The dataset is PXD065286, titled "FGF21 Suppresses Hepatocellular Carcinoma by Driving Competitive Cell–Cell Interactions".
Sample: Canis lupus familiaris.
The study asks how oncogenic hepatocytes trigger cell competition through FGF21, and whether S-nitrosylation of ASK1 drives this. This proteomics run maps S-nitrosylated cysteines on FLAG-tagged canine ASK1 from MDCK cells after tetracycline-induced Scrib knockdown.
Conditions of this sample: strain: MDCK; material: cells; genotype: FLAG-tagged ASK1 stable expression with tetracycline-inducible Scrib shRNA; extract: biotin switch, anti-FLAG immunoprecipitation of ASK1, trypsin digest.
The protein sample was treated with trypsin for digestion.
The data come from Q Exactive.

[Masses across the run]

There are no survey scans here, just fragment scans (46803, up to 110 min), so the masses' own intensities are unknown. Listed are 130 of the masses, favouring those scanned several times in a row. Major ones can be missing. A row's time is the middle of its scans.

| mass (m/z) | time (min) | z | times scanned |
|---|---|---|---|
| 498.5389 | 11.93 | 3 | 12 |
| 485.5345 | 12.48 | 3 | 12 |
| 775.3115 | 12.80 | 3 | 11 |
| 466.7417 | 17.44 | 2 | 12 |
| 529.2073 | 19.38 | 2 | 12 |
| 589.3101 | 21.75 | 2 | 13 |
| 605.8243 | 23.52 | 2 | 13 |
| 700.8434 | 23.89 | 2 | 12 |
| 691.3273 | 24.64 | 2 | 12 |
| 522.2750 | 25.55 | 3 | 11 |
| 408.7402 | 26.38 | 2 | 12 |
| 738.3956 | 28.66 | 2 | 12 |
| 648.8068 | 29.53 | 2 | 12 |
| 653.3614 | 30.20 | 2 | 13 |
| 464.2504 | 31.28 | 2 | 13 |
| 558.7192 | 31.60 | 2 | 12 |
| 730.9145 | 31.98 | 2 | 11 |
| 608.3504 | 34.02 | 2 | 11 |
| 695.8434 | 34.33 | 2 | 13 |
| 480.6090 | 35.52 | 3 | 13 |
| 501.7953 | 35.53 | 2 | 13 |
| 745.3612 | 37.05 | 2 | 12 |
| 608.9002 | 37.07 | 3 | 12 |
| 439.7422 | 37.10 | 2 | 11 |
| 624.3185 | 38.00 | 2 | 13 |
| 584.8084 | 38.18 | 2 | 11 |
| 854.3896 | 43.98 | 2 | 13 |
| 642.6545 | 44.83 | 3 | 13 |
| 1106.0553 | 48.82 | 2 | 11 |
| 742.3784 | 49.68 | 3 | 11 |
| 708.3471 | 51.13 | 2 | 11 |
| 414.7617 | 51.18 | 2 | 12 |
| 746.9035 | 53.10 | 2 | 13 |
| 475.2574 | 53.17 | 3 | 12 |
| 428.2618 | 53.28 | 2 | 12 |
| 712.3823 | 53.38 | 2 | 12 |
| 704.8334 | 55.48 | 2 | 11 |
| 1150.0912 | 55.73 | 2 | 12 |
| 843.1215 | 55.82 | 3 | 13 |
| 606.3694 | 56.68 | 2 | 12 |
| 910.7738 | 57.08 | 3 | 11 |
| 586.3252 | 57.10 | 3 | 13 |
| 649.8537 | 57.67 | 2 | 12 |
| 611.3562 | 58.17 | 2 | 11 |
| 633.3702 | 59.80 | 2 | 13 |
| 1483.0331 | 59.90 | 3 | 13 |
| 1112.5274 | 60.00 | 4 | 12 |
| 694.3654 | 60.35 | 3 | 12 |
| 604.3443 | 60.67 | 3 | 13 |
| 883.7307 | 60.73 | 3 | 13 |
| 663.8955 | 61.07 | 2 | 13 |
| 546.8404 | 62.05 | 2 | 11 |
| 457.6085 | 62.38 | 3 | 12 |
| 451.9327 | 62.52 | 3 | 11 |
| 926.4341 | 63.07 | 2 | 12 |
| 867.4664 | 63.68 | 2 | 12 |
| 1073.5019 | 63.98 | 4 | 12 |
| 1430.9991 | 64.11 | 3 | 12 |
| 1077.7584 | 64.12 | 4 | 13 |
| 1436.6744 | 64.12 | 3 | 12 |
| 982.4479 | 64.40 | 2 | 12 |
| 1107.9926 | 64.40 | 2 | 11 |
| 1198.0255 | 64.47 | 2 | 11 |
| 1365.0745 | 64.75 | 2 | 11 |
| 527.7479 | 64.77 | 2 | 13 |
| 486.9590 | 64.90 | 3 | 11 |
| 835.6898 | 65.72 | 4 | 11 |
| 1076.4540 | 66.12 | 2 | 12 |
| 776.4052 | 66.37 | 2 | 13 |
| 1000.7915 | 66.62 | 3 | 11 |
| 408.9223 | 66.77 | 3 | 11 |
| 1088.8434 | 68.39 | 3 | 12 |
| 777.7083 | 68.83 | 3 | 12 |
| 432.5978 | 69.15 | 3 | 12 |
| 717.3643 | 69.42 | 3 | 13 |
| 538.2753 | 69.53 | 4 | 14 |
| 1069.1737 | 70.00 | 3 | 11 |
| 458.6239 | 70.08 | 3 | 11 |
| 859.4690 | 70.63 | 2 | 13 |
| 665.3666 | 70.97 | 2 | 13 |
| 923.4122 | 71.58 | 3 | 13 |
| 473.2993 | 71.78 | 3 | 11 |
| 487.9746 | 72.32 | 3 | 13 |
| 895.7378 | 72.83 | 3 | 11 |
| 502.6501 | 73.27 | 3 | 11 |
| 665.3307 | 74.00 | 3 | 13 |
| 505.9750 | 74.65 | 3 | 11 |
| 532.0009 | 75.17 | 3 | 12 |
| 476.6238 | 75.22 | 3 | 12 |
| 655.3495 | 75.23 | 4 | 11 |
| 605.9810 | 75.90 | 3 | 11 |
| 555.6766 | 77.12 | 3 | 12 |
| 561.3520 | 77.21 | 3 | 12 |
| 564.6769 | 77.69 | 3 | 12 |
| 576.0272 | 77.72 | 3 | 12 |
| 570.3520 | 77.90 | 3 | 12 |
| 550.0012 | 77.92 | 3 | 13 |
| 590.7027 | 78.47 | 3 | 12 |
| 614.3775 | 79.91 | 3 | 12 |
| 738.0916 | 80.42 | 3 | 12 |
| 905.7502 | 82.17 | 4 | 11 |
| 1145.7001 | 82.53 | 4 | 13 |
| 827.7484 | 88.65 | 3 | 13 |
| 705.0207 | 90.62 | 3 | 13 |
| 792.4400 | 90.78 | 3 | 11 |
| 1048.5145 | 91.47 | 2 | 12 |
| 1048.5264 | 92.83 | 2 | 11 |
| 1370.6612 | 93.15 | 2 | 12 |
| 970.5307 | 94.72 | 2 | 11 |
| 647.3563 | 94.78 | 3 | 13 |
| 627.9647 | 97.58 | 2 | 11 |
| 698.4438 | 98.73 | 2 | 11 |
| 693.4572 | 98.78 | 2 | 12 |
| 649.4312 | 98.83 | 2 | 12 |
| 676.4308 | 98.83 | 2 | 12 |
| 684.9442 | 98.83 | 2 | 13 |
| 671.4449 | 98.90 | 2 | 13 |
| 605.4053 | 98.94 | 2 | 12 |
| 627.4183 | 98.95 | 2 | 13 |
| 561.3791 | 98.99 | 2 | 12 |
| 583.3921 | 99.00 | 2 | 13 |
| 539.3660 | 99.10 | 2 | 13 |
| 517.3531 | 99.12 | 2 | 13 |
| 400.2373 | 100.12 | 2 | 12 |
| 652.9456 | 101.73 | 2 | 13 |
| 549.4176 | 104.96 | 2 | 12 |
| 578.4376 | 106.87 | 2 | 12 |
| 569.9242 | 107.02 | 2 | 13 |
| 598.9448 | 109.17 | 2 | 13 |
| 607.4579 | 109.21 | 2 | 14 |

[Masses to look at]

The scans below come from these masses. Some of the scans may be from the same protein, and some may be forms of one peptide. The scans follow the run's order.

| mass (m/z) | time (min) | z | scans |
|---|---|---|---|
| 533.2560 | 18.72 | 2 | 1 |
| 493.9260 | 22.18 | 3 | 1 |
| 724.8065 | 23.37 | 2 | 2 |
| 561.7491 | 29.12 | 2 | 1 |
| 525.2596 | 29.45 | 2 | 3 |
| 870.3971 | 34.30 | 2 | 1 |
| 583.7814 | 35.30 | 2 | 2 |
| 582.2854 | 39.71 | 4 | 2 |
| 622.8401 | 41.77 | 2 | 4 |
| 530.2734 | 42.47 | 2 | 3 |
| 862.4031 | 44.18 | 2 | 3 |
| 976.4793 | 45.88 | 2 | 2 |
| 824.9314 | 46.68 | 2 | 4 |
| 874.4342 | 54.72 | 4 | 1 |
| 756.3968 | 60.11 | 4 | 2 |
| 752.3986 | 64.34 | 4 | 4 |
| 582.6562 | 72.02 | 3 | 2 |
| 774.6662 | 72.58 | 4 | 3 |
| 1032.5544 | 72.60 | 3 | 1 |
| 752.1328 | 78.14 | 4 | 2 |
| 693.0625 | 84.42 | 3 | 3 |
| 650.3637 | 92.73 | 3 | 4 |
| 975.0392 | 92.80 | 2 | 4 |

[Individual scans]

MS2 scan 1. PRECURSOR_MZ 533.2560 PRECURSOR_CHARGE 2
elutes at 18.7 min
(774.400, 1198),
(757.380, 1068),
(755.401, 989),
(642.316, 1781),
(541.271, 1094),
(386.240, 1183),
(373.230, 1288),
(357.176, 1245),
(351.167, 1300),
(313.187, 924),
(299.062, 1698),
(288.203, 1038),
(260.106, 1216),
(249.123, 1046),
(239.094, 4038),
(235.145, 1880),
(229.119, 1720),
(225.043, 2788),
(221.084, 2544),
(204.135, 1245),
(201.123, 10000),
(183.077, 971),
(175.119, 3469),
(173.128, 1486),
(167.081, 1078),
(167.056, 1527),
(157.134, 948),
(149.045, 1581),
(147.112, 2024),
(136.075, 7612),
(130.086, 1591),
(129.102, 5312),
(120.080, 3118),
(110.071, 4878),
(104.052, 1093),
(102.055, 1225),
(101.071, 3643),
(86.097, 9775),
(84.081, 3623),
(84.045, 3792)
Identified fragments:
  147.11 y1
  204.14 y2
  351.17 y3
  229.12 b2
  357.18 b3
  129.10 y1-H2O
  130.09 y1-NH3
  386.24 y4-CH4SO
  201.12 a2
  84.05 Q-NH3 immonium
  84.08 K-NH3 immonium
  86.10 L/I immonium
  101.07 Q immonium
  104.05 M immonium
Call: DIQMQVM[Oxidation]GK - high, 90%; else DIQM[Oxidation]QVMGK - very low, 10%
These differ only in where the modification sits.
Source protein: Cyclase associated actin cytoskeleton regulatory protein 2 (A0A8C0T7E0)

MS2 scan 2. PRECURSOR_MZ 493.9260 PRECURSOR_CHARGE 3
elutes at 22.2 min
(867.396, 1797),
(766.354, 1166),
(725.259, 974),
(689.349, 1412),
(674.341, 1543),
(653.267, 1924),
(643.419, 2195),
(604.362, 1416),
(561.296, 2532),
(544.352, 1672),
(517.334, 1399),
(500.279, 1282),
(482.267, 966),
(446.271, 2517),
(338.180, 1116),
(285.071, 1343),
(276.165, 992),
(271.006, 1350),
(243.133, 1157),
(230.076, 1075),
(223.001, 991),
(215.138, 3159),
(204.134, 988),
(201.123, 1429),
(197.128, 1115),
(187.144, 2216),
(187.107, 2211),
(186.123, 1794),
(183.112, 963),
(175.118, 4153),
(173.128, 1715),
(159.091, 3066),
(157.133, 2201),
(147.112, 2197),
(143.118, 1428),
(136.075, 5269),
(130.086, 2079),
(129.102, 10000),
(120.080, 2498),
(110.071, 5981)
Identified fragments:
  147.11 y1
  653.27 y5
  766.35 y6
  867.40 y7
  186.12 b2
  500.28 b5
  129.10 y1-H2O
  130.09 y1-NH3
  482.27 b5-H2O
Call: GKINSITIDNC[+45.9877]KK - high, 90%
Source protein: Cyclase associated actin cytoskeleton regulatory protein 2 (A0A8C0T7E0)

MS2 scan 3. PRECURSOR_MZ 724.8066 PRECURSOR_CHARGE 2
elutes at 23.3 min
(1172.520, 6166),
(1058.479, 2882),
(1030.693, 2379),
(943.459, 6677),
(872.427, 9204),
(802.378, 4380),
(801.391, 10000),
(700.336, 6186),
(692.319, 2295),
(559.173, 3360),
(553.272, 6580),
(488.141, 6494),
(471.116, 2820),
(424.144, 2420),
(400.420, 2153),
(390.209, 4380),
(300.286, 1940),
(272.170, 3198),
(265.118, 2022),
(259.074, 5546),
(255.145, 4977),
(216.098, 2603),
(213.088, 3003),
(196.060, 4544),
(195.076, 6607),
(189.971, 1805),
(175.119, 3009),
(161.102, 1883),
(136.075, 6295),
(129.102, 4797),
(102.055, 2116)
Identified fragments:
  175.12 y1
  390.21 y3
  553.27 y4
  700.34 y5
  801.39 y6
  872.43 y7
  943.46 y8
  1058.48 y9
  1172.52 y10
  213.09 b2-CH4SO
  259.07 b2-H2O
  488.14 b4-H2O
  559.17 b5-H2O
  102.06 a1
  216.10 TN internal
  265.12 YT internal
  136.08 Y immonium
Call: EM[Oxidation]NDAATFYTNR - very high, 99%
Source protein: Cyclase associated actin cytoskeleton regulatory protein 2 (A0A8C0T7E0)

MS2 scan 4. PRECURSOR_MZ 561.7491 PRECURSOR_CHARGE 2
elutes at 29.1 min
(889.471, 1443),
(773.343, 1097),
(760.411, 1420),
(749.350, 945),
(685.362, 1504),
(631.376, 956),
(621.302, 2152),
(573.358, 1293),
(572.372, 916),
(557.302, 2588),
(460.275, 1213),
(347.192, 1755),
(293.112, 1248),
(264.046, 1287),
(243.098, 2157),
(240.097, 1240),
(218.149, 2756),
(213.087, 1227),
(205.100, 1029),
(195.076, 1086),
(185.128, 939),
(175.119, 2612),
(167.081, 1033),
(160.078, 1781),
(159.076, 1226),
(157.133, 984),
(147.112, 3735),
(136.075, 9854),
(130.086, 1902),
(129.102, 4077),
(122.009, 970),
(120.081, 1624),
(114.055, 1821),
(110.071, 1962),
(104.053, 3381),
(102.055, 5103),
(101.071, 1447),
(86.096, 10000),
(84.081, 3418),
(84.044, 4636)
Identified fragments:
  175.12 y1
  621.30 y5
  114.06 b1
  243.10 b2
  557.30 y5-CH4SO
  685.36 y6-CH4SO
  84.04 E-H2O immonium
  86.10 L/I immonium
  101.07 Q immonium
  102.06 E immonium
  104.05 M immonium
Call: [Acetyl]-AEMQGLM[Oxidation]ER - very high, 99%
Source protein: Cyclase associated actin cytoskeleton regulatory protein 2 (A0A8C0T7E0)

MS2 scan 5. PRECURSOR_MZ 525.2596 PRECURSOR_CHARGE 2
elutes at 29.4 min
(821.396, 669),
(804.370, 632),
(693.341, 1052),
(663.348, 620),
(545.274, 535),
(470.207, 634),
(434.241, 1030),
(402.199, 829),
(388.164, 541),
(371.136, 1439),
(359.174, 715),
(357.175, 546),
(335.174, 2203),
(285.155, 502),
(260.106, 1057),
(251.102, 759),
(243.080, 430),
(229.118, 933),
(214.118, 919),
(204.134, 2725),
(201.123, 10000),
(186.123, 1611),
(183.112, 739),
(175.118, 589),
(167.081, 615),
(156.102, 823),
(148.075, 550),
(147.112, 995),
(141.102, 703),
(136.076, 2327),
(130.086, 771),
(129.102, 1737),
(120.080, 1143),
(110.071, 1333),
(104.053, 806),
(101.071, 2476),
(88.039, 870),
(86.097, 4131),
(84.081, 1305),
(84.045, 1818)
Against scan 1, the neutral mass is about 15.99 Da lighter. Recurring here: scan 1's b2, b3, y1 and y2. Shifted by that mass: that scan's y3 to 335.17.
Identified fragments:
  147.11 y1
  204.13 y2
  335.17 y3
  434.24 y4
  693.34 y6
  821.40 y7
  229.12 b2
  357.18 b3
  129.10 y1-H2O
  130.09 y1-NH3
  186.12 y2-H2O
  545.27 y5-NH3
  804.37 y7-NH3
  470.21 b4-H2O
  88.04 a1
  201.12 a2
  260.11 QM internal
  359.17 MQV internal
  388.16 QMQ internal
  84.05 Q-NH3 immonium
  84.08 K-NH3 immonium
  86.10 L/I immonium
  101.07 Q immonium
  104.05 M immonium
Call: DIQMQVMGK - very high, 99%
Source protein: Cyclase associated actin cytoskeleton regulatory protein 2 (A0A8C0T7E0)

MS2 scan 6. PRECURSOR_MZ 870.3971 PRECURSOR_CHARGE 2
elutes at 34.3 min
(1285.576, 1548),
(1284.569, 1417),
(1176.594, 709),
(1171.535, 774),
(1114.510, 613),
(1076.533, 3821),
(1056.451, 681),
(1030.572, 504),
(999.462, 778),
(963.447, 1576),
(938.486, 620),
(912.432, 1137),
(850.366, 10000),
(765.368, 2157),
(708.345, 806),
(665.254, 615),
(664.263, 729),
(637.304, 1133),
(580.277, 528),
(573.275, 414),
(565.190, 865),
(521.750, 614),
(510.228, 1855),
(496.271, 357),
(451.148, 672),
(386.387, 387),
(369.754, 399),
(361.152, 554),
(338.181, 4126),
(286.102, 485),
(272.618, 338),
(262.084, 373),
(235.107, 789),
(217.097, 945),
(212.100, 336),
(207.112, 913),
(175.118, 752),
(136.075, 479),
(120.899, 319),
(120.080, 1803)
Identified fragments:
  175.12 y1
  338.18 y2
  510.23 y4
  850.37 y7
  963.45 y8
  1076.53 y9
  451.15 b4
  565.19 b5
  664.26 b6
  286.10 b3-H2O
  262.08 M[Oxidation]N internal
  361.15 M[Oxidation]NV internal
  136.08 Y immonium
Call: SSEM[Oxidation]NVLIPQDGDYR - very high, 99%
Source protein: Cyclase associated actin cytoskeleton regulatory protein 2 (A0A8C0T7E0)

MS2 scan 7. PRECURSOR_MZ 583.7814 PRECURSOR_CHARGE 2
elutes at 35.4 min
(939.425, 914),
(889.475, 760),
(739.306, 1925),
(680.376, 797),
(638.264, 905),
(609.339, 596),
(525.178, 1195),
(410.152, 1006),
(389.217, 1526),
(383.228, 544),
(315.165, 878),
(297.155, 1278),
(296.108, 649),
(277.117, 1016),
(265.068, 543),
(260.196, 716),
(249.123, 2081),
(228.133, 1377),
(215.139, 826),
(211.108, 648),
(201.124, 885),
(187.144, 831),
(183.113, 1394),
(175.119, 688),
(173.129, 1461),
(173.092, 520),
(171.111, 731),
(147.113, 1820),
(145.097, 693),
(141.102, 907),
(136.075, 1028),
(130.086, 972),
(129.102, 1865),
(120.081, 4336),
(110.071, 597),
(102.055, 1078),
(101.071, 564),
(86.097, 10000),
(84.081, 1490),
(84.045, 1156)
Identified fragments:
  147.11 y1
  296.11 y2
  410.15 y3
  525.18 y4
  638.26 y5
  739.31 y6
  939.43 y8
  228.13 b2
  315.17 b3
  129.10 y1-H2O
  130.09 y1-NH3
  211.11 b2-NH3
  297.16 b3-H2O
  173.13 SI-CO internal
  183.11 SI-H2O internal
  187.14 IT-CO internal
  201.12 SI internal
  215.14 IT internal
  84.08 K-NH3 immonium
  86.10 L/I immonium
Call: INSITIDNC[+45.9877]K - high, 90%
Source protein: Cyclase associated actin cytoskeleton regulatory protein 2 (A0A8C0T7E0)

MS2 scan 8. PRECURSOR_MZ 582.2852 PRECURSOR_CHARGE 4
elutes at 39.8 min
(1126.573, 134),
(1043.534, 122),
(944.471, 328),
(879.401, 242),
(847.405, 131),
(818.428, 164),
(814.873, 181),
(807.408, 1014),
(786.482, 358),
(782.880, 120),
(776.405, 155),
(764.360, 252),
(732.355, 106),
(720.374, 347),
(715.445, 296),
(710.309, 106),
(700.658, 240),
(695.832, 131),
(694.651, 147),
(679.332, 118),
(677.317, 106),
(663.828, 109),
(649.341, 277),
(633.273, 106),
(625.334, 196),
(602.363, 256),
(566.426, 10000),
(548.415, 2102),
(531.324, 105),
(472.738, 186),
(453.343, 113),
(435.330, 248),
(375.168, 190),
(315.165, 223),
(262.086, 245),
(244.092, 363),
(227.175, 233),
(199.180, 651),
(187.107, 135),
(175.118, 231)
Identified fragments:
  175.12 y1
  649.34 y5
  720.37 y6
  807.41 y7
  944.47 y8
  472.74 y8^2+
  1043.53 y9
  695.83 y12^2+
  764.36 y13^2+
  814.87 y14^2+
  879.40 y15^2+
  700.66 y19^3+
  227.18 b2
  1126.57 y10-CH4SO
  663.83 y12-CH4SO^2+
  732.36 y13-CH4SO^2+
  782.88 y14-CH4SO^2+
  847.41 y15-CH4SO^2+
  199.18 a2
  244.09 AGD internal
Call: ILAGDVETHAEM[Oxidation]VHSAFQAQR - very high, 99%
Source protein: Cyclase associated actin cytoskeleton regulatory protein 2 (A0A8C0T7E0)
Probably co-isolated: M[Oxidation]NLAIALTAAR/2 at m/z 580.83, with b2 262.09, b3 375.17, y5 531.32, y6 602.36, y7 715.45, y8 786.48

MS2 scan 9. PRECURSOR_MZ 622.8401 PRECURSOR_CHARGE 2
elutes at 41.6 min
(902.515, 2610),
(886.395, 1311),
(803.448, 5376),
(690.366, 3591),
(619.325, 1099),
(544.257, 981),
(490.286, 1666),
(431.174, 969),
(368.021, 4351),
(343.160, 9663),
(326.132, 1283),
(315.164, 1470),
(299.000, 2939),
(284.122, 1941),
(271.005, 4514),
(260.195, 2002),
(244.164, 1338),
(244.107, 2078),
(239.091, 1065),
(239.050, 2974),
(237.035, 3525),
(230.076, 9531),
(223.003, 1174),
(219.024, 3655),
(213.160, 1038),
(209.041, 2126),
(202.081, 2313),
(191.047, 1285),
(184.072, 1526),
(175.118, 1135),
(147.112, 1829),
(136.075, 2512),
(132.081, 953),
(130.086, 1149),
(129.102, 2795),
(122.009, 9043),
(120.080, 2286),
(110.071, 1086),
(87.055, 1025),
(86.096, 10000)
Identified fragments:
  147.11 y1
  260.20 y2
  490.29 y4
  619.33 y5
  690.37 y6
  803.45 y7
  902.52 y8
  230.08 b2
  343.16 b3
  129.10 y1-H2O
  130.09 y1-NH3
  326.13 b3-NH3
  87.06 a1
  202.08 a2
  315.16 a3
  213.16 LV internal
  431.17 AETE internal
  86.10 L/I immonium
Call: NDLVIAETELK - very high, 99%
Source protein: Cyclase associated actin cytoskeleton regulatory protein 2 (A0A8C0T7E0)

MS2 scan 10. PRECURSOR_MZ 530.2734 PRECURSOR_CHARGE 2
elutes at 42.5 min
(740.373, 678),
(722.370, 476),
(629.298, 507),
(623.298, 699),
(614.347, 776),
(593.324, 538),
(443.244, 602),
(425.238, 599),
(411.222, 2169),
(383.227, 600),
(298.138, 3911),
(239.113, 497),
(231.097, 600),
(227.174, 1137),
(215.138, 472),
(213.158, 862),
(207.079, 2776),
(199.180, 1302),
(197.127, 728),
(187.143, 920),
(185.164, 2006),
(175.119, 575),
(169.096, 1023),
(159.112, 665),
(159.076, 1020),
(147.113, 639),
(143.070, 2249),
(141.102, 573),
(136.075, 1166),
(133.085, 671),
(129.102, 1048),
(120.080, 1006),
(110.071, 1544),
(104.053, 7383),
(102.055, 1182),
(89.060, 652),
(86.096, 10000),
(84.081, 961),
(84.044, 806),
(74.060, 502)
Identified fragments:
  207.08 y2
  213.16 b2
  443.24 b4
  740.37 b7
  425.24 b4-H2O
  593.32 b6-H2O
  722.37 b7-H2O
  185.16 a2
  141.10 PA-CO internal
  169.10 PA internal
  231.10 TE internal
  298.14 EPA internal
  411.22 PAEI internal
  74.06 T immonium
  84.04 E-H2O immonium
  86.10 L/I immonium
  102.06 E immonium
  104.05 M immonium
Call: LVTEPAEIMG - high, 90%
Source protein: Cyclase associated actin cytoskeleton regulatory protein 2 (A0A8C0T7E0)

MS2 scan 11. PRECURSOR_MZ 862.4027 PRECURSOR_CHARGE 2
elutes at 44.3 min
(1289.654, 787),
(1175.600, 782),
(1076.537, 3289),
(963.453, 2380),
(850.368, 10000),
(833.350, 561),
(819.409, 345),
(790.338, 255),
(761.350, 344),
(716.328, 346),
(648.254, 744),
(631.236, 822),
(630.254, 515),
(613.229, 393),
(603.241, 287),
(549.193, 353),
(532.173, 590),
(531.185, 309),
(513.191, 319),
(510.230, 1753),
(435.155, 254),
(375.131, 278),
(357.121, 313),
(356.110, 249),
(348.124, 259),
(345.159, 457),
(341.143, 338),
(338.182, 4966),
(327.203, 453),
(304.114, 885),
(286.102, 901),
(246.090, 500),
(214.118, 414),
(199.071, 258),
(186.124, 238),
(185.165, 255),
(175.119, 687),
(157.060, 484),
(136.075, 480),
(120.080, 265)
Relative to scan 6, the neutral mass is about 15.99 Da lighter. The peaks in common include that scan's y1, y2, y4, y7, y8 and y9. Shifted by that mass: that scan's b4 to 435.16, b5 to 549.19.
Identified fragments:
  175.12 y1
  338.18 y2
  510.23 y4
  850.37 y7
  963.45 y8
  1076.54 y9
  1175.60 y10
  1289.65 y11
  304.11 b3
  435.16 b4
  549.19 b5
  761.35 b7
  833.35 y7-NH3
  157.06 b2-H2O
  286.10 b3-H2O
  531.19 b5-H2O
  532.17 b5-NH3
  630.25 b6-H2O
  631.24 b6-NH3
  186.12 NV-CO internal
  214.12 NV internal
  246.09 MN internal
  327.20 NVL internal
  341.14 PQD internal
  345.16 MNV internal
  348.12 SEM internal
  357.12 EMN-H2O internal
  375.13 EMN internal
  513.19 PQDGD internal
  136.08 Y immonium
Call: SSEMNVLIPQDGDYR - very high, 99%
Source protein: Cyclase associated actin cytoskeleton regulatory protein 2 (A0A8C0T7E0)

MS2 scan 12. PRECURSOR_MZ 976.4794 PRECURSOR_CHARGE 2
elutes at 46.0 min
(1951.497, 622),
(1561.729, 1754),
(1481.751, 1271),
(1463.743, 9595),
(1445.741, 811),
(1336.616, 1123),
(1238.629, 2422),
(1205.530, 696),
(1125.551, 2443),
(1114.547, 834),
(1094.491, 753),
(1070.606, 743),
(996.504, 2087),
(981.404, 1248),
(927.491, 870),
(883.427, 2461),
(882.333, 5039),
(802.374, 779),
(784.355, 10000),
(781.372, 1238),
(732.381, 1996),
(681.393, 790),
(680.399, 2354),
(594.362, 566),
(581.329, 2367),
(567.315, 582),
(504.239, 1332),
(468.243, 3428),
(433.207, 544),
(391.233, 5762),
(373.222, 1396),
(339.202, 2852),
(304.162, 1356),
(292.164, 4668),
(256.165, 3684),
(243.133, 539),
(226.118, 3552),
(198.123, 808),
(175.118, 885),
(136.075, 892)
Identified fragments: nothing assigned
Call: no peptide assigned

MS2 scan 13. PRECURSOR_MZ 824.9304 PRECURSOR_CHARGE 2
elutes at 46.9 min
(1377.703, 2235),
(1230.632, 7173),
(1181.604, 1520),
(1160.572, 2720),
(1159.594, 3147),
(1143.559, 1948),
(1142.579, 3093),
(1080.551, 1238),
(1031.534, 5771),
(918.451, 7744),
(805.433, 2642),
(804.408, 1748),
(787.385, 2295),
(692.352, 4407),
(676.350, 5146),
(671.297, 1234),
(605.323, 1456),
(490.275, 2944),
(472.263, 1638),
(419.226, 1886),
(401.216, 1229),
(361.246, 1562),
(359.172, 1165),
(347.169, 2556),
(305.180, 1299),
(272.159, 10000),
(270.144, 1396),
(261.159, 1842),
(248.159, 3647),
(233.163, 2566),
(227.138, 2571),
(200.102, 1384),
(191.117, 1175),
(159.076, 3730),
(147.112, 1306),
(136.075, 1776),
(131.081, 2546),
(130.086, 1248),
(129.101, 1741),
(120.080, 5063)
Identified fragments:
  147.11 y1
  248.16 y2
  361.25 y3
  676.35 y6
  804.41 y7
  918.45 y8
  1031.53 y9
  1230.63 y11
  1377.70 y12
  159.08 b2
  272.16 b3
  419.23 b4
  129.10 y1-H2O
  130.09 y1-NH3
  787.39 y7-NH3
  1142.58 y10-NH3
  401.22 b4-H2O
  131.08 a2
  200.10 AQ internal
  233.16 LF-CO internal
  261.16 LF internal
  347.17 FAQ internal
  120.08 F immonium
Call: SALFAQLNQGEEITK - very high, 99%
Source protein: Cyclase associated actin cytoskeleton regulatory protein 2 (A0A8C0T7E0)

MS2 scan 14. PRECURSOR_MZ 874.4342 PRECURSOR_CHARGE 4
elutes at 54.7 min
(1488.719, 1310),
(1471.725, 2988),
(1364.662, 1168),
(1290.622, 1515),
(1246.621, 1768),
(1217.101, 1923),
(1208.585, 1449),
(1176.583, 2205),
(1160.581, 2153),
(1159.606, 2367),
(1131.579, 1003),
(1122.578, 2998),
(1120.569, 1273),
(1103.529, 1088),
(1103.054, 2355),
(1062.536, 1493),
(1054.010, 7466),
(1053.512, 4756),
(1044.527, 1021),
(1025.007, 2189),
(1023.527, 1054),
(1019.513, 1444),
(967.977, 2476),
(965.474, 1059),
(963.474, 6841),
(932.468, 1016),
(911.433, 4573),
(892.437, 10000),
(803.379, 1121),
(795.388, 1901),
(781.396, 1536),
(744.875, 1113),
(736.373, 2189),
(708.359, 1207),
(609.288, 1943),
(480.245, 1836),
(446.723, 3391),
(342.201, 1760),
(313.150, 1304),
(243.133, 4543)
Identified fragments:
  480.25 y4
  609.29 y5
  708.36 y6
  795.39 y7
  892.44 y8
  446.72 y8^2+
  963.47 y9
  1062.54 y10
  1176.58 y12
  1290.62 y13
  243.13 b2
  342.20 b3
  1122.58 b10
  1488.72 b14
  744.88 b14^2+
  911.43 b17^2+
  967.98 b18^2+
  1025.01 b19^2+
  1053.51 b20^2+
  1103.05 b21^2+
  1217.10 b24^2+
  1044.53 y10-H2O
  1471.73 b14-NH3
  736.37 b14-NH3^2+
  1208.59 b24-NH3^2+
  1054.01 b20^2+ isotope
Call: LEVLSAESHRPPGDFGEINGVNGGVAPSVEAFDK - very high, 99%
Source protein: Cyclase associated actin cytoskeleton regulatory protein 2 (A0A8C0T7E0)

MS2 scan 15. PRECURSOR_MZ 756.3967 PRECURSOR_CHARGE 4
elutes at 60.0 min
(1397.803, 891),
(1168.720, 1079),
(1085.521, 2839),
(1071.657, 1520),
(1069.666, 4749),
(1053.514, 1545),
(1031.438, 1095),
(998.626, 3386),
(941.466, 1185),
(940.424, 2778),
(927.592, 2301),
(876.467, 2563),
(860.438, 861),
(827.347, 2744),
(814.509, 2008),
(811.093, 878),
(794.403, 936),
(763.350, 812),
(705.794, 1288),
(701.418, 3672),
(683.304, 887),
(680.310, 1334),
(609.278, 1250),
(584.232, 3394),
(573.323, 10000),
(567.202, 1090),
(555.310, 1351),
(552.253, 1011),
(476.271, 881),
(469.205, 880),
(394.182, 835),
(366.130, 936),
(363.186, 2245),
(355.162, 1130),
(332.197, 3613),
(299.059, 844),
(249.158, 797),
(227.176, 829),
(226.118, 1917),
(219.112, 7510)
Identified fragments:
  363.19 y3
  476.27 y4
  573.32 y5
  701.42 y6
  814.51 y7
  927.59 y8
  998.63 y9
  1069.67 y10
  1168.72 y11
  1397.80 y13
  876.47 y16^2+
  811.09 y22^3+
  219.11 b2
  332.20 b3
  555.31 y5-H2O
  860.44 b8-H2O
  226.12 QP internal
  227.18 LL internal
  355.16 PQE internal
  394.18 QHQ internal
  469.21 PQEN internal
  584.23 PQEND internal
Call: AFLLM[Oxidation]ASQHQQPQENDVAALLKPISEK - very high, 99%
Source protein: Cyclase associated actin cytoskeleton regulatory protein 2 (A0A8C0T7E0)

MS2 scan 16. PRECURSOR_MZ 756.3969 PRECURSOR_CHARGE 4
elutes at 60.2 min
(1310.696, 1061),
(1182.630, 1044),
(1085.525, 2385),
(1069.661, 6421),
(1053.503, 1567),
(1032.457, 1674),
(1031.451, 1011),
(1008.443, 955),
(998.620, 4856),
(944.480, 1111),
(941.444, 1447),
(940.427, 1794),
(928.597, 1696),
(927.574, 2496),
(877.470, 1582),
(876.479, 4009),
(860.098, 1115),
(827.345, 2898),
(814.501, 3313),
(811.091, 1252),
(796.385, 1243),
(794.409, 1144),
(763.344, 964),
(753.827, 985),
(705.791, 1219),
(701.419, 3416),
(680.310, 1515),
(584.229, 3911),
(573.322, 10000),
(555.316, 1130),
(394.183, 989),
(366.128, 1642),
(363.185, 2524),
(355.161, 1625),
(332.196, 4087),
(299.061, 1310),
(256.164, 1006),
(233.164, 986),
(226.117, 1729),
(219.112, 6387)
Same precursor as scan 15 and at about the same time. Shared peaks include scan 15's y5, y6, y7, y8, y9, y10, y16^2+ and y22^3+.
Identified fragments:
  363.19 y3
  573.32 y5
  701.42 y6
  814.50 y7
  927.57 y8
  998.62 y9
  1069.66 y10
  876.48 y16^2+
  811.09 y22^3+
  860.10 y23^3+
  219.11 b2
  332.20 b3
  555.32 y5-H2O
  226.12 QP internal
  256.16 AAL internal
  355.16 PQE internal
  394.18 QHQ internal
  584.23 PQEND internal
Call: AFLLM[Oxidation]ASQHQQPQENDVAALLKPISEK - high, 90%
Source protein: Cyclase associated actin cytoskeleton regulatory protein 2 (A0A8C0T7E0)

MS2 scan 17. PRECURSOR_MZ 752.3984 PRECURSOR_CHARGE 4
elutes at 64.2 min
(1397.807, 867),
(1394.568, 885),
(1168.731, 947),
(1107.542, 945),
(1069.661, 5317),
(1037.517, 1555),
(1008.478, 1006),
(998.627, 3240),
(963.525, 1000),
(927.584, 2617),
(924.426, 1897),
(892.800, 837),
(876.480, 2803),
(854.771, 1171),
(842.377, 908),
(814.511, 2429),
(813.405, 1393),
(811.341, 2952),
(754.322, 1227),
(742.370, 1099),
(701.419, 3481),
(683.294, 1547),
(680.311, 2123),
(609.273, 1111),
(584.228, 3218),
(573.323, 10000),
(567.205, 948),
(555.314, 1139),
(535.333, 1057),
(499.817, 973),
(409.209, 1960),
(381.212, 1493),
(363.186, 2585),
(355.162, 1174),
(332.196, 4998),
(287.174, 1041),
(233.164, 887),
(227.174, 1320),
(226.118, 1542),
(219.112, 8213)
Against scan 15, this peptide measures about 15.99 Da lighter. Shared peaks include that scan's y6, y7, y8, y9, y10, y11, y13 and y16^2+.
Identified fragments:
  363.19 y3
  573.32 y5
  701.42 y6
  814.51 y7
  927.58 y8
  998.63 y9
  499.82 y9^2+
  1069.66 y10
  535.33 y10^2+
  1168.73 y11
  1397.81 y13
  876.48 y16^2+
  854.77 y23^3+
  219.11 b2
  332.20 b3
  555.31 y5-H2O
  226.12 QP internal
  227.17 LL internal
  355.16 PQE internal
  584.23 PQEND internal
Call: AFLLMASQHQQPQENDVAALLKPISEK - very high, 99%
Source protein: Cyclase associated actin cytoskeleton regulatory protein 2 (A0A8C0T7E0)

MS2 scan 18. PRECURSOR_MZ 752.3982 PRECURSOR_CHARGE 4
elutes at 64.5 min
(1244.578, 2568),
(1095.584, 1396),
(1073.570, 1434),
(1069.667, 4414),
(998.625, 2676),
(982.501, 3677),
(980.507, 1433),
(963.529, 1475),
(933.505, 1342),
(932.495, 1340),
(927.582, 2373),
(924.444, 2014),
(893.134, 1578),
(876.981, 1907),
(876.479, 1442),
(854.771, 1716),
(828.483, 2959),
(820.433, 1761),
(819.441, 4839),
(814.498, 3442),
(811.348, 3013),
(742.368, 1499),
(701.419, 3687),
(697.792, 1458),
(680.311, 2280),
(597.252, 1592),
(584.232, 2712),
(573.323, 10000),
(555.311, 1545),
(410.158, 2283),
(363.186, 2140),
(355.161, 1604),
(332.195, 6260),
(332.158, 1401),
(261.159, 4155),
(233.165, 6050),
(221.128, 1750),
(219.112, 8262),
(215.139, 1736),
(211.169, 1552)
Same precursor as scan 17 and at about the same time. Recurring here: that scan's y5, y6, y7, y8, y9, y10, y16^2+ and y23^3+.
Identified fragments:
  363.19 y3
  573.32 y5
  701.42 y6
  814.50 y7
  927.58 y8
  998.63 y9
  1069.67 y10
  876.48 y16^2+
  854.77 y23^3+
  219.11 b2
  332.20 b3
  555.31 y5-H2O
  819.44 y15-NH3^2+
  233.17 FL-CO internal
  261.16 FL internal
  355.16 PQE internal
  584.23 PQEND internal
  876.98 y16^2+ isotope
Call: AFLLMASQHQQPQENDVAALLKPISEK - high, 90%
Source protein: Cyclase associated actin cytoskeleton regulatory protein 2 (A0A8C0T7E0)

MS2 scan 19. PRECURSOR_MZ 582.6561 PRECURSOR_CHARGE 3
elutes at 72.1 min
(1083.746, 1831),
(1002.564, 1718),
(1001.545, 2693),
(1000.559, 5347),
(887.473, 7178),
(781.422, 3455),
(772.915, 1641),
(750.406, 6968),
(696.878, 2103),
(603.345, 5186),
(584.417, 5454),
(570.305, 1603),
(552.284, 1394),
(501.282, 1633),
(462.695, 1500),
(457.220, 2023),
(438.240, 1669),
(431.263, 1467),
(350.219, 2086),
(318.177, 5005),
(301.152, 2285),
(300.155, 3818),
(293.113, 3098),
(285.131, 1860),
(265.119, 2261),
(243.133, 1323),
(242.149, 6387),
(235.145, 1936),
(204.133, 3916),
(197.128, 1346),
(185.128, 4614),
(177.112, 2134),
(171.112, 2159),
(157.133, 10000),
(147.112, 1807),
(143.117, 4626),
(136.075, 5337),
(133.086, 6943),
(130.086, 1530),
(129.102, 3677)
Identified fragments:
  147.11 y1
  204.13 y2
  318.18 y3
  431.26 y4
  603.35 y6
  750.41 y7
  887.47 y8
  1000.56 y9
  781.42 y14^2+
  185.13 b2
  242.15 b3
  129.10 y1-H2O
  130.09 y1-NH3
  301.15 y3-NH3
  772.92 y14-NH3^2+
  157.13 a2
  143.12 GL-CO internal
  171.11 GL internal
  243.13 LE internal
  265.12 EY-CO internal
  293.11 EY internal
  300.16 GLE internal
  350.22 VLH internal
  457.22 HFTA internal
  136.08 Y immonium
Call: LAGLEYVLHFTALNGK - very high, 99%
Source protein: Ribosome production factor 2 homolog (RPF2, A0A8C0S0W1)

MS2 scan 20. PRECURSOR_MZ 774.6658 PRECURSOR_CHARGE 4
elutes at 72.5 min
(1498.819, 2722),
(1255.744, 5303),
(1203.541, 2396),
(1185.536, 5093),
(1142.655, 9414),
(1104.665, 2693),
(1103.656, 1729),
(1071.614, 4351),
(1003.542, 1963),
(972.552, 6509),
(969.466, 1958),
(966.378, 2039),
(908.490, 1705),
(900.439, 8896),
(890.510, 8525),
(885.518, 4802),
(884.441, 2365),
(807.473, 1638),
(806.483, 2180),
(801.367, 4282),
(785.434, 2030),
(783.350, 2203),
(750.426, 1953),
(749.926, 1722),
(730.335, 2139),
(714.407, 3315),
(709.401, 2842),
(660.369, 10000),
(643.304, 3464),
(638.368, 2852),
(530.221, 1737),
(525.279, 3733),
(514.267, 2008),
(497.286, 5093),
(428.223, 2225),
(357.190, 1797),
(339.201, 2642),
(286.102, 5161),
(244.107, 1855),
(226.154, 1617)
Identified fragments:
  660.37 y6
  885.52 y8
  972.55 y9
  1071.61 y10
  1142.66 y11
  1255.74 y12
  1498.82 y14
  749.93 y14^2+
  890.51 y17^2+
  530.22 b4
  643.30 b5
  730.34 b6
  801.37 b7
  900.44 b8
  1203.54 b11
  783.35 b7-H2O
  969.47 b9-H2O
  1185.54 b11-H2O
  226.15 PK internal
  244.11 GW internal
  339.20 PALG internal
  357.19 LGW internal
  514.27 PGPYV internal
  525.28 PALGW internal
  638.37 PALGWI internal
  750.43 y14^2+ isotope
Call: MFNHLSAVSESIPALGWIAVSPKPGPYVK - very high, 99%
Source protein: Cyclase associated actin cytoskeleton regulatory protein 2 (A0A8C0T7E0)

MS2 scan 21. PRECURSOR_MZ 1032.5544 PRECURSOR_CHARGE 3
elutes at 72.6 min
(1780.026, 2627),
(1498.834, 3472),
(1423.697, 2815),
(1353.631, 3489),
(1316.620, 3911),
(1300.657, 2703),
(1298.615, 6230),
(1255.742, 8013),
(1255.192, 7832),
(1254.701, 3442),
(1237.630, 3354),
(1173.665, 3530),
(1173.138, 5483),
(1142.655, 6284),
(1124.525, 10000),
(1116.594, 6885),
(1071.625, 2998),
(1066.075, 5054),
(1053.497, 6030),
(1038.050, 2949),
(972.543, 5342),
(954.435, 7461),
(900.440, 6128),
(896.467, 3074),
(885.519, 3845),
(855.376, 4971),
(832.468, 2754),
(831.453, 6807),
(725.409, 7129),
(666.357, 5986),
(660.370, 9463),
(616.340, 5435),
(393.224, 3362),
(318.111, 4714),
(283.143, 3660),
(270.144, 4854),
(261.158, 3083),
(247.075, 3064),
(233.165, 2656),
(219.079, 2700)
The same neutral mass as scan 20, at another charge and at about the same time. Recurring here: that scan's b8, y6, y8, y9, y10, y11, y12 and y14.
Identified fragments:
  660.37 y6
  885.52 y8
  972.54 y9
  1071.63 y10
  1142.66 y11
  1255.74 y12
  1498.83 y14
  1780.03 y17
  900.44 b8
  1316.62 b12
  1298.62 b12-H2O
Call: MFNHLSAVSESIPALGWIAVSPKPGPYVK - high, 90%
Source protein: Cyclase associated actin cytoskeleton regulatory protein 2 (A0A8C0T7E0)

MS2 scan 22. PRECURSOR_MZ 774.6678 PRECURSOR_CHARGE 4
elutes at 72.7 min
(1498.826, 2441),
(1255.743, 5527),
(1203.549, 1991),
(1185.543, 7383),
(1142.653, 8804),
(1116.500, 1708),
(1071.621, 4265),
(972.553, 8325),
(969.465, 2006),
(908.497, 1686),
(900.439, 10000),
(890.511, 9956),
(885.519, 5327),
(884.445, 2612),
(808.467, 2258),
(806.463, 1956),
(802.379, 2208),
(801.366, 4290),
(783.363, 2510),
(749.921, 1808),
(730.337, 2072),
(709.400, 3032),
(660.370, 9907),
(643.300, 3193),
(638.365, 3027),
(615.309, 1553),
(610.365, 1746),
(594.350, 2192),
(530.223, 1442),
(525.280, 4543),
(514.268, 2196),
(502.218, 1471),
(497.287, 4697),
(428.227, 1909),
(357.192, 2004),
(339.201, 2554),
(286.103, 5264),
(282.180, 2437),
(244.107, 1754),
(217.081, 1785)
Same neutral mass as scan 21, at another charge and at about the same time. The peaks in common include scan 21's b8, y6, y8, y9, y10, y11, y12 and y14.
Identified fragments:
  660.37 y6
  885.52 y8
  972.55 y9
  1071.62 y10
  1142.65 y11
  1255.74 y12
  1498.83 y14
  749.92 y14^2+
  806.46 y15^2+
  890.51 y17^2+
  530.22 b4
  643.30 b5
  730.34 b6
  801.37 b7
  900.44 b8
  1116.50 b10
  1203.55 b11
  783.36 b7-H2O
  969.47 b9-H2O
  1185.54 b11-H2O
  615.31 a5
  217.08 SE internal
  244.11 GW internal
  282.18 IPA internal
  339.20 PALG internal
  357.19 LGW internal
  428.23 ALGW internal
  514.27 PGPYV internal
  525.28 PALGW internal
  638.37 PALGWI internal
Call: MFNHLSAVSESIPALGWIAVSPKPGPYVK - very high, 99%
Source protein: Cyclase associated actin cytoskeleton regulatory protein 2 (A0A8C0T7E0)

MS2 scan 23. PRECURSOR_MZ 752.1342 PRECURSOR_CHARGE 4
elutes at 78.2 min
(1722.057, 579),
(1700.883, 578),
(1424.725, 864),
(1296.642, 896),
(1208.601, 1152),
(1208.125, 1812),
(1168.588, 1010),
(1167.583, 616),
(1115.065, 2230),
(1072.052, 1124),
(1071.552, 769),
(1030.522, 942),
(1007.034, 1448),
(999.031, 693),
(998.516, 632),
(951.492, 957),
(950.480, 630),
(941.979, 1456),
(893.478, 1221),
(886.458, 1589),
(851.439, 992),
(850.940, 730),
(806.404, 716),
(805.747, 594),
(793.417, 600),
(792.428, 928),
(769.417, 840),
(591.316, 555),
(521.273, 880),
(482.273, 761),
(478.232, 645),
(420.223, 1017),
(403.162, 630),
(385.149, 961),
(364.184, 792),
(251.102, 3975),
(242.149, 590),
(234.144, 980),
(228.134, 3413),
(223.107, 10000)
Identified fragments:
  234.14 y2
  420.22 y3
  521.27 y4
  792.43 y7
  893.48 y8
  1030.52 y9
  1167.58 y10
  1296.64 y11
  1424.73 y12
  769.42 y13^2+
  1700.88 y14
  850.94 y14^2+
  886.46 y15^2+
  950.48 y16^2+
  1007.03 y17^2+
  1071.55 y18^2+
  1115.07 y19^2+
  1208.13 y20^2+
  805.75 y20^3+
  251.10 b2
  364.18 b3
  478.23 b4
  591.32 b5
  941.98 y16-NH3^2+
  998.52 y17-NH3^2+
  223.11 a2
  228.13 LN internal
  242.15 LQ internal
  385.15 WSE-H2O internal
  403.16 WSE internal
  851.44 y14^2+ isotope
  1072.05 y18^2+ isotope
Call: SYLNIWSELQAYIKEHHTTGLTWSK - very high, 99%
Source protein: Cyclase associated actin cytoskeleton regulatory protein 2 (A0A8C0T7E0)

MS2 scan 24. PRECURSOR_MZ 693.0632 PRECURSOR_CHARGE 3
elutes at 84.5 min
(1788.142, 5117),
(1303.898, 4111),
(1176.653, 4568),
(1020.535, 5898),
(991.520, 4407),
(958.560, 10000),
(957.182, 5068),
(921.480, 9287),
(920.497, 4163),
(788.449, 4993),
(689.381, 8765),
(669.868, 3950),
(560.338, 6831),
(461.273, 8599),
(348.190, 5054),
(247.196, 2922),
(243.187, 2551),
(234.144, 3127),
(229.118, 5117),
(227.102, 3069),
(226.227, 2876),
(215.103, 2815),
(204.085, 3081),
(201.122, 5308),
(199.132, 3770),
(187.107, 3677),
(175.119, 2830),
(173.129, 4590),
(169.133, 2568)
Identified fragments:
  234.14 y2
  348.19 y3
  461.27 y4
  560.34 y5
  689.38 y6
  788.45 y7
  958.56 y9
  921.48 b8
  1020.54 b9
  1176.65 b11
  201.12 VE-CO internal
  229.12 VE internal
Call: KFGLVFDNVVGIVEVINSK - very high, 99%
Source protein: Cyclase associated actin cytoskeleton regulatory protein 2 (A0A8C0T7E0)

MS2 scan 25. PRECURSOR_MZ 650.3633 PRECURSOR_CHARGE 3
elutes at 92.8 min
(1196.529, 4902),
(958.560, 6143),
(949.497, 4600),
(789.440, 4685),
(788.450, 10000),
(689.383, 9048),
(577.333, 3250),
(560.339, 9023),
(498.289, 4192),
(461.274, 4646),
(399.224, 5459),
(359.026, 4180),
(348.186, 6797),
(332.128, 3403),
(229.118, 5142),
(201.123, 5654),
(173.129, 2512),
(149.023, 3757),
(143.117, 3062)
Against scan 24, this peptide measures about 128.10 Da lighter. Recurring here: that scan's y3, y4, y5, y6, y7 and y9.
Identified fragments:
  348.19 y3
  461.27 y4
  560.34 y5
  689.38 y6
  788.45 y7
  958.56 y9
  201.12 VE-CO internal
  229.12 VE internal
  399.22 GIVE internal
Call: FGLVFDNVVGIVEVINSK - high, 90%
Source protein: Cyclase associated actin cytoskeleton regulatory protein 2 (A0A8C0T7E0)

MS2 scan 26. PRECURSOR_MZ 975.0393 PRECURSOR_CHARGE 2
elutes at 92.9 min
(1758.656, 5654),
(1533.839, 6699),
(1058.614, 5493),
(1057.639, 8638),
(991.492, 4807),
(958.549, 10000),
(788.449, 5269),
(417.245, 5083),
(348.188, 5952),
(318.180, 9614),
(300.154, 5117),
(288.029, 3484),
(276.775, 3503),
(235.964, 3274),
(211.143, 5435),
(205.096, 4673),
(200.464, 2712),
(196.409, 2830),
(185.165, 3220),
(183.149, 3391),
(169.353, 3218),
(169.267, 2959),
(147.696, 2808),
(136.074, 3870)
Same neutral mass as scan 25, in a different charge state and at about the same time. The peaks in common include that scan's y3, y7 and y9.
Identified fragments:
  348.19 y3
  788.45 y7
  958.55 y9
  1057.64 y10
  205.10 b2
  318.18 b3
  417.25 b4
Call: FGLVFDNVVGIVEVINSK - high, 90%
Source protein: Cyclase associated actin cytoskeleton regulatory protein 2 (A0A8C0T7E0)

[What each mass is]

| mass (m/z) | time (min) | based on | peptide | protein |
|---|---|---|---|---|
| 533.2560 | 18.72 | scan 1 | DIQMQVM[Oxidation]GK (site uncertain) | Cyclase associated actin cytoskeleton regulatory protein 2 (A0A8C0T7E0) |
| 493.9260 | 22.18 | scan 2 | GKINSITIDNC[+45.9877]KK | Cyclase associated actin cytoskeleton regulatory protein 2 (A0A8C0T7E0) |
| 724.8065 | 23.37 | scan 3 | EM[Oxidation]NDAATFYTNR | Cyclase associated actin cytoskeleton regulatory protein 2 (A0A8C0T7E0) |
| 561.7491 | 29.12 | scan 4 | [Acetyl]-AEMQGLM[Oxidation]ER | Cyclase associated actin cytoskeleton regulatory protein 2 (A0A8C0T7E0) |
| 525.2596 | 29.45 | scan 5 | DIQMQVMGK | Cyclase associated actin cytoskeleton regulatory protein 2 (A0A8C0T7E0) |
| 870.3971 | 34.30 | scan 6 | SSEM[Oxidation]NVLIPQDGDYR | Cyclase associated actin cytoskeleton regulatory protein 2 (A0A8C0T7E0) |
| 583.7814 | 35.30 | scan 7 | INSITIDNC[+45.9877]K | Cyclase associated actin cytoskeleton regulatory protein 2 (A0A8C0T7E0) |
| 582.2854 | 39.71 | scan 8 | ILAGDVETHAEM[Oxidation]VHSAFQAQR | Cyclase associated actin cytoskeleton regulatory protein 2 (A0A8C0T7E0) |
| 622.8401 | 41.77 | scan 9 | NDLVIAETELK | Cyclase associated actin cytoskeleton regulatory protein 2 (A0A8C0T7E0) |
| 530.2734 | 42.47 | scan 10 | LVTEPAEIMG | Cyclase associated actin cytoskeleton regulatory protein 2 (A0A8C0T7E0) |
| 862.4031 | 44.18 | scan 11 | SSEMNVLIPQDGDYR | Cyclase associated actin cytoskeleton regulatory protein 2 (A0A8C0T7E0) |
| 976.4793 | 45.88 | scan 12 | unlabelled | - |
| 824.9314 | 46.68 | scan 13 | SALFAQLNQGEEITK | Cyclase associated actin cytoskeleton regulatory protein 2 (A0A8C0T7E0) |
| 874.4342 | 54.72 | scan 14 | LEVLSAESHRPPGDFGEINGVNGGVAPSVEAFDK | Cyclase associated actin cytoskeleton regulatory protein 2 (A0A8C0T7E0) |
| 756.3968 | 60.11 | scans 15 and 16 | AFLLM[Oxidation]ASQHQQPQENDVAALLKPISEK | Cyclase associated actin cytoskeleton regulatory protein 2 (A0A8C0T7E0) |
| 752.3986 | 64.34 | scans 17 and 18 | AFLLMASQHQQPQENDVAALLKPISEK | Cyclase associated actin cytoskeleton regulatory protein 2 (A0A8C0T7E0) |
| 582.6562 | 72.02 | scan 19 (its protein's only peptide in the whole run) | LAGLEYVLHFTALNGK | RPF2 (rests on one peptide) |
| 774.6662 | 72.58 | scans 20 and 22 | MFNHLSAVSESIPALGWIAVSPKPGPYVK | Cyclase associated actin cytoskeleton regulatory protein 2 (A0A8C0T7E0) |
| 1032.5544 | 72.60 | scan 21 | MFNHLSAVSESIPALGWIAVSPKPGPYVK | Cyclase associated actin cytoskeleton regulatory protein 2 (A0A8C0T7E0) |
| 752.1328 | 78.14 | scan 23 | SYLNIWSELQAYIKEHHTTGLTWSK | Cyclase associated actin cytoskeleton regulatory protein 2 (A0A8C0T7E0) |
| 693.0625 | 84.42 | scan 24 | KFGLVFDNVVGIVEVINSK | Cyclase associated actin cytoskeleton regulatory protein 2 (A0A8C0T7E0) |
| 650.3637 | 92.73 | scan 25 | FGLVFDNVVGIVEVINSK | Cyclase associated actin cytoskeleton regulatory protein 2 (A0A8C0T7E0) |
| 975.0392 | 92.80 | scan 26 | FGLVFDNVVGIVEVINSK | Cyclase associated actin cytoskeleton regulatory protein 2 (A0A8C0T7E0) |

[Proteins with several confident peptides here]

- Scans 1, 2, 3, 4, 5, 6, 7, 8, 9, 10, 11, 13, 14, 15, 16, 17, 18, 20, 21, 22, 23, 24, 25 and 26: 16 peptides of Cyclase associated actin cytoskeleton regulatory protein 2 (A0A8C0T7E0). These scans cover residues 42-50, 58-91, 106-153, 169-209, 227-251, 301-315, 381-391, 408-447, 477-491 and 508-517 of its 517 residues.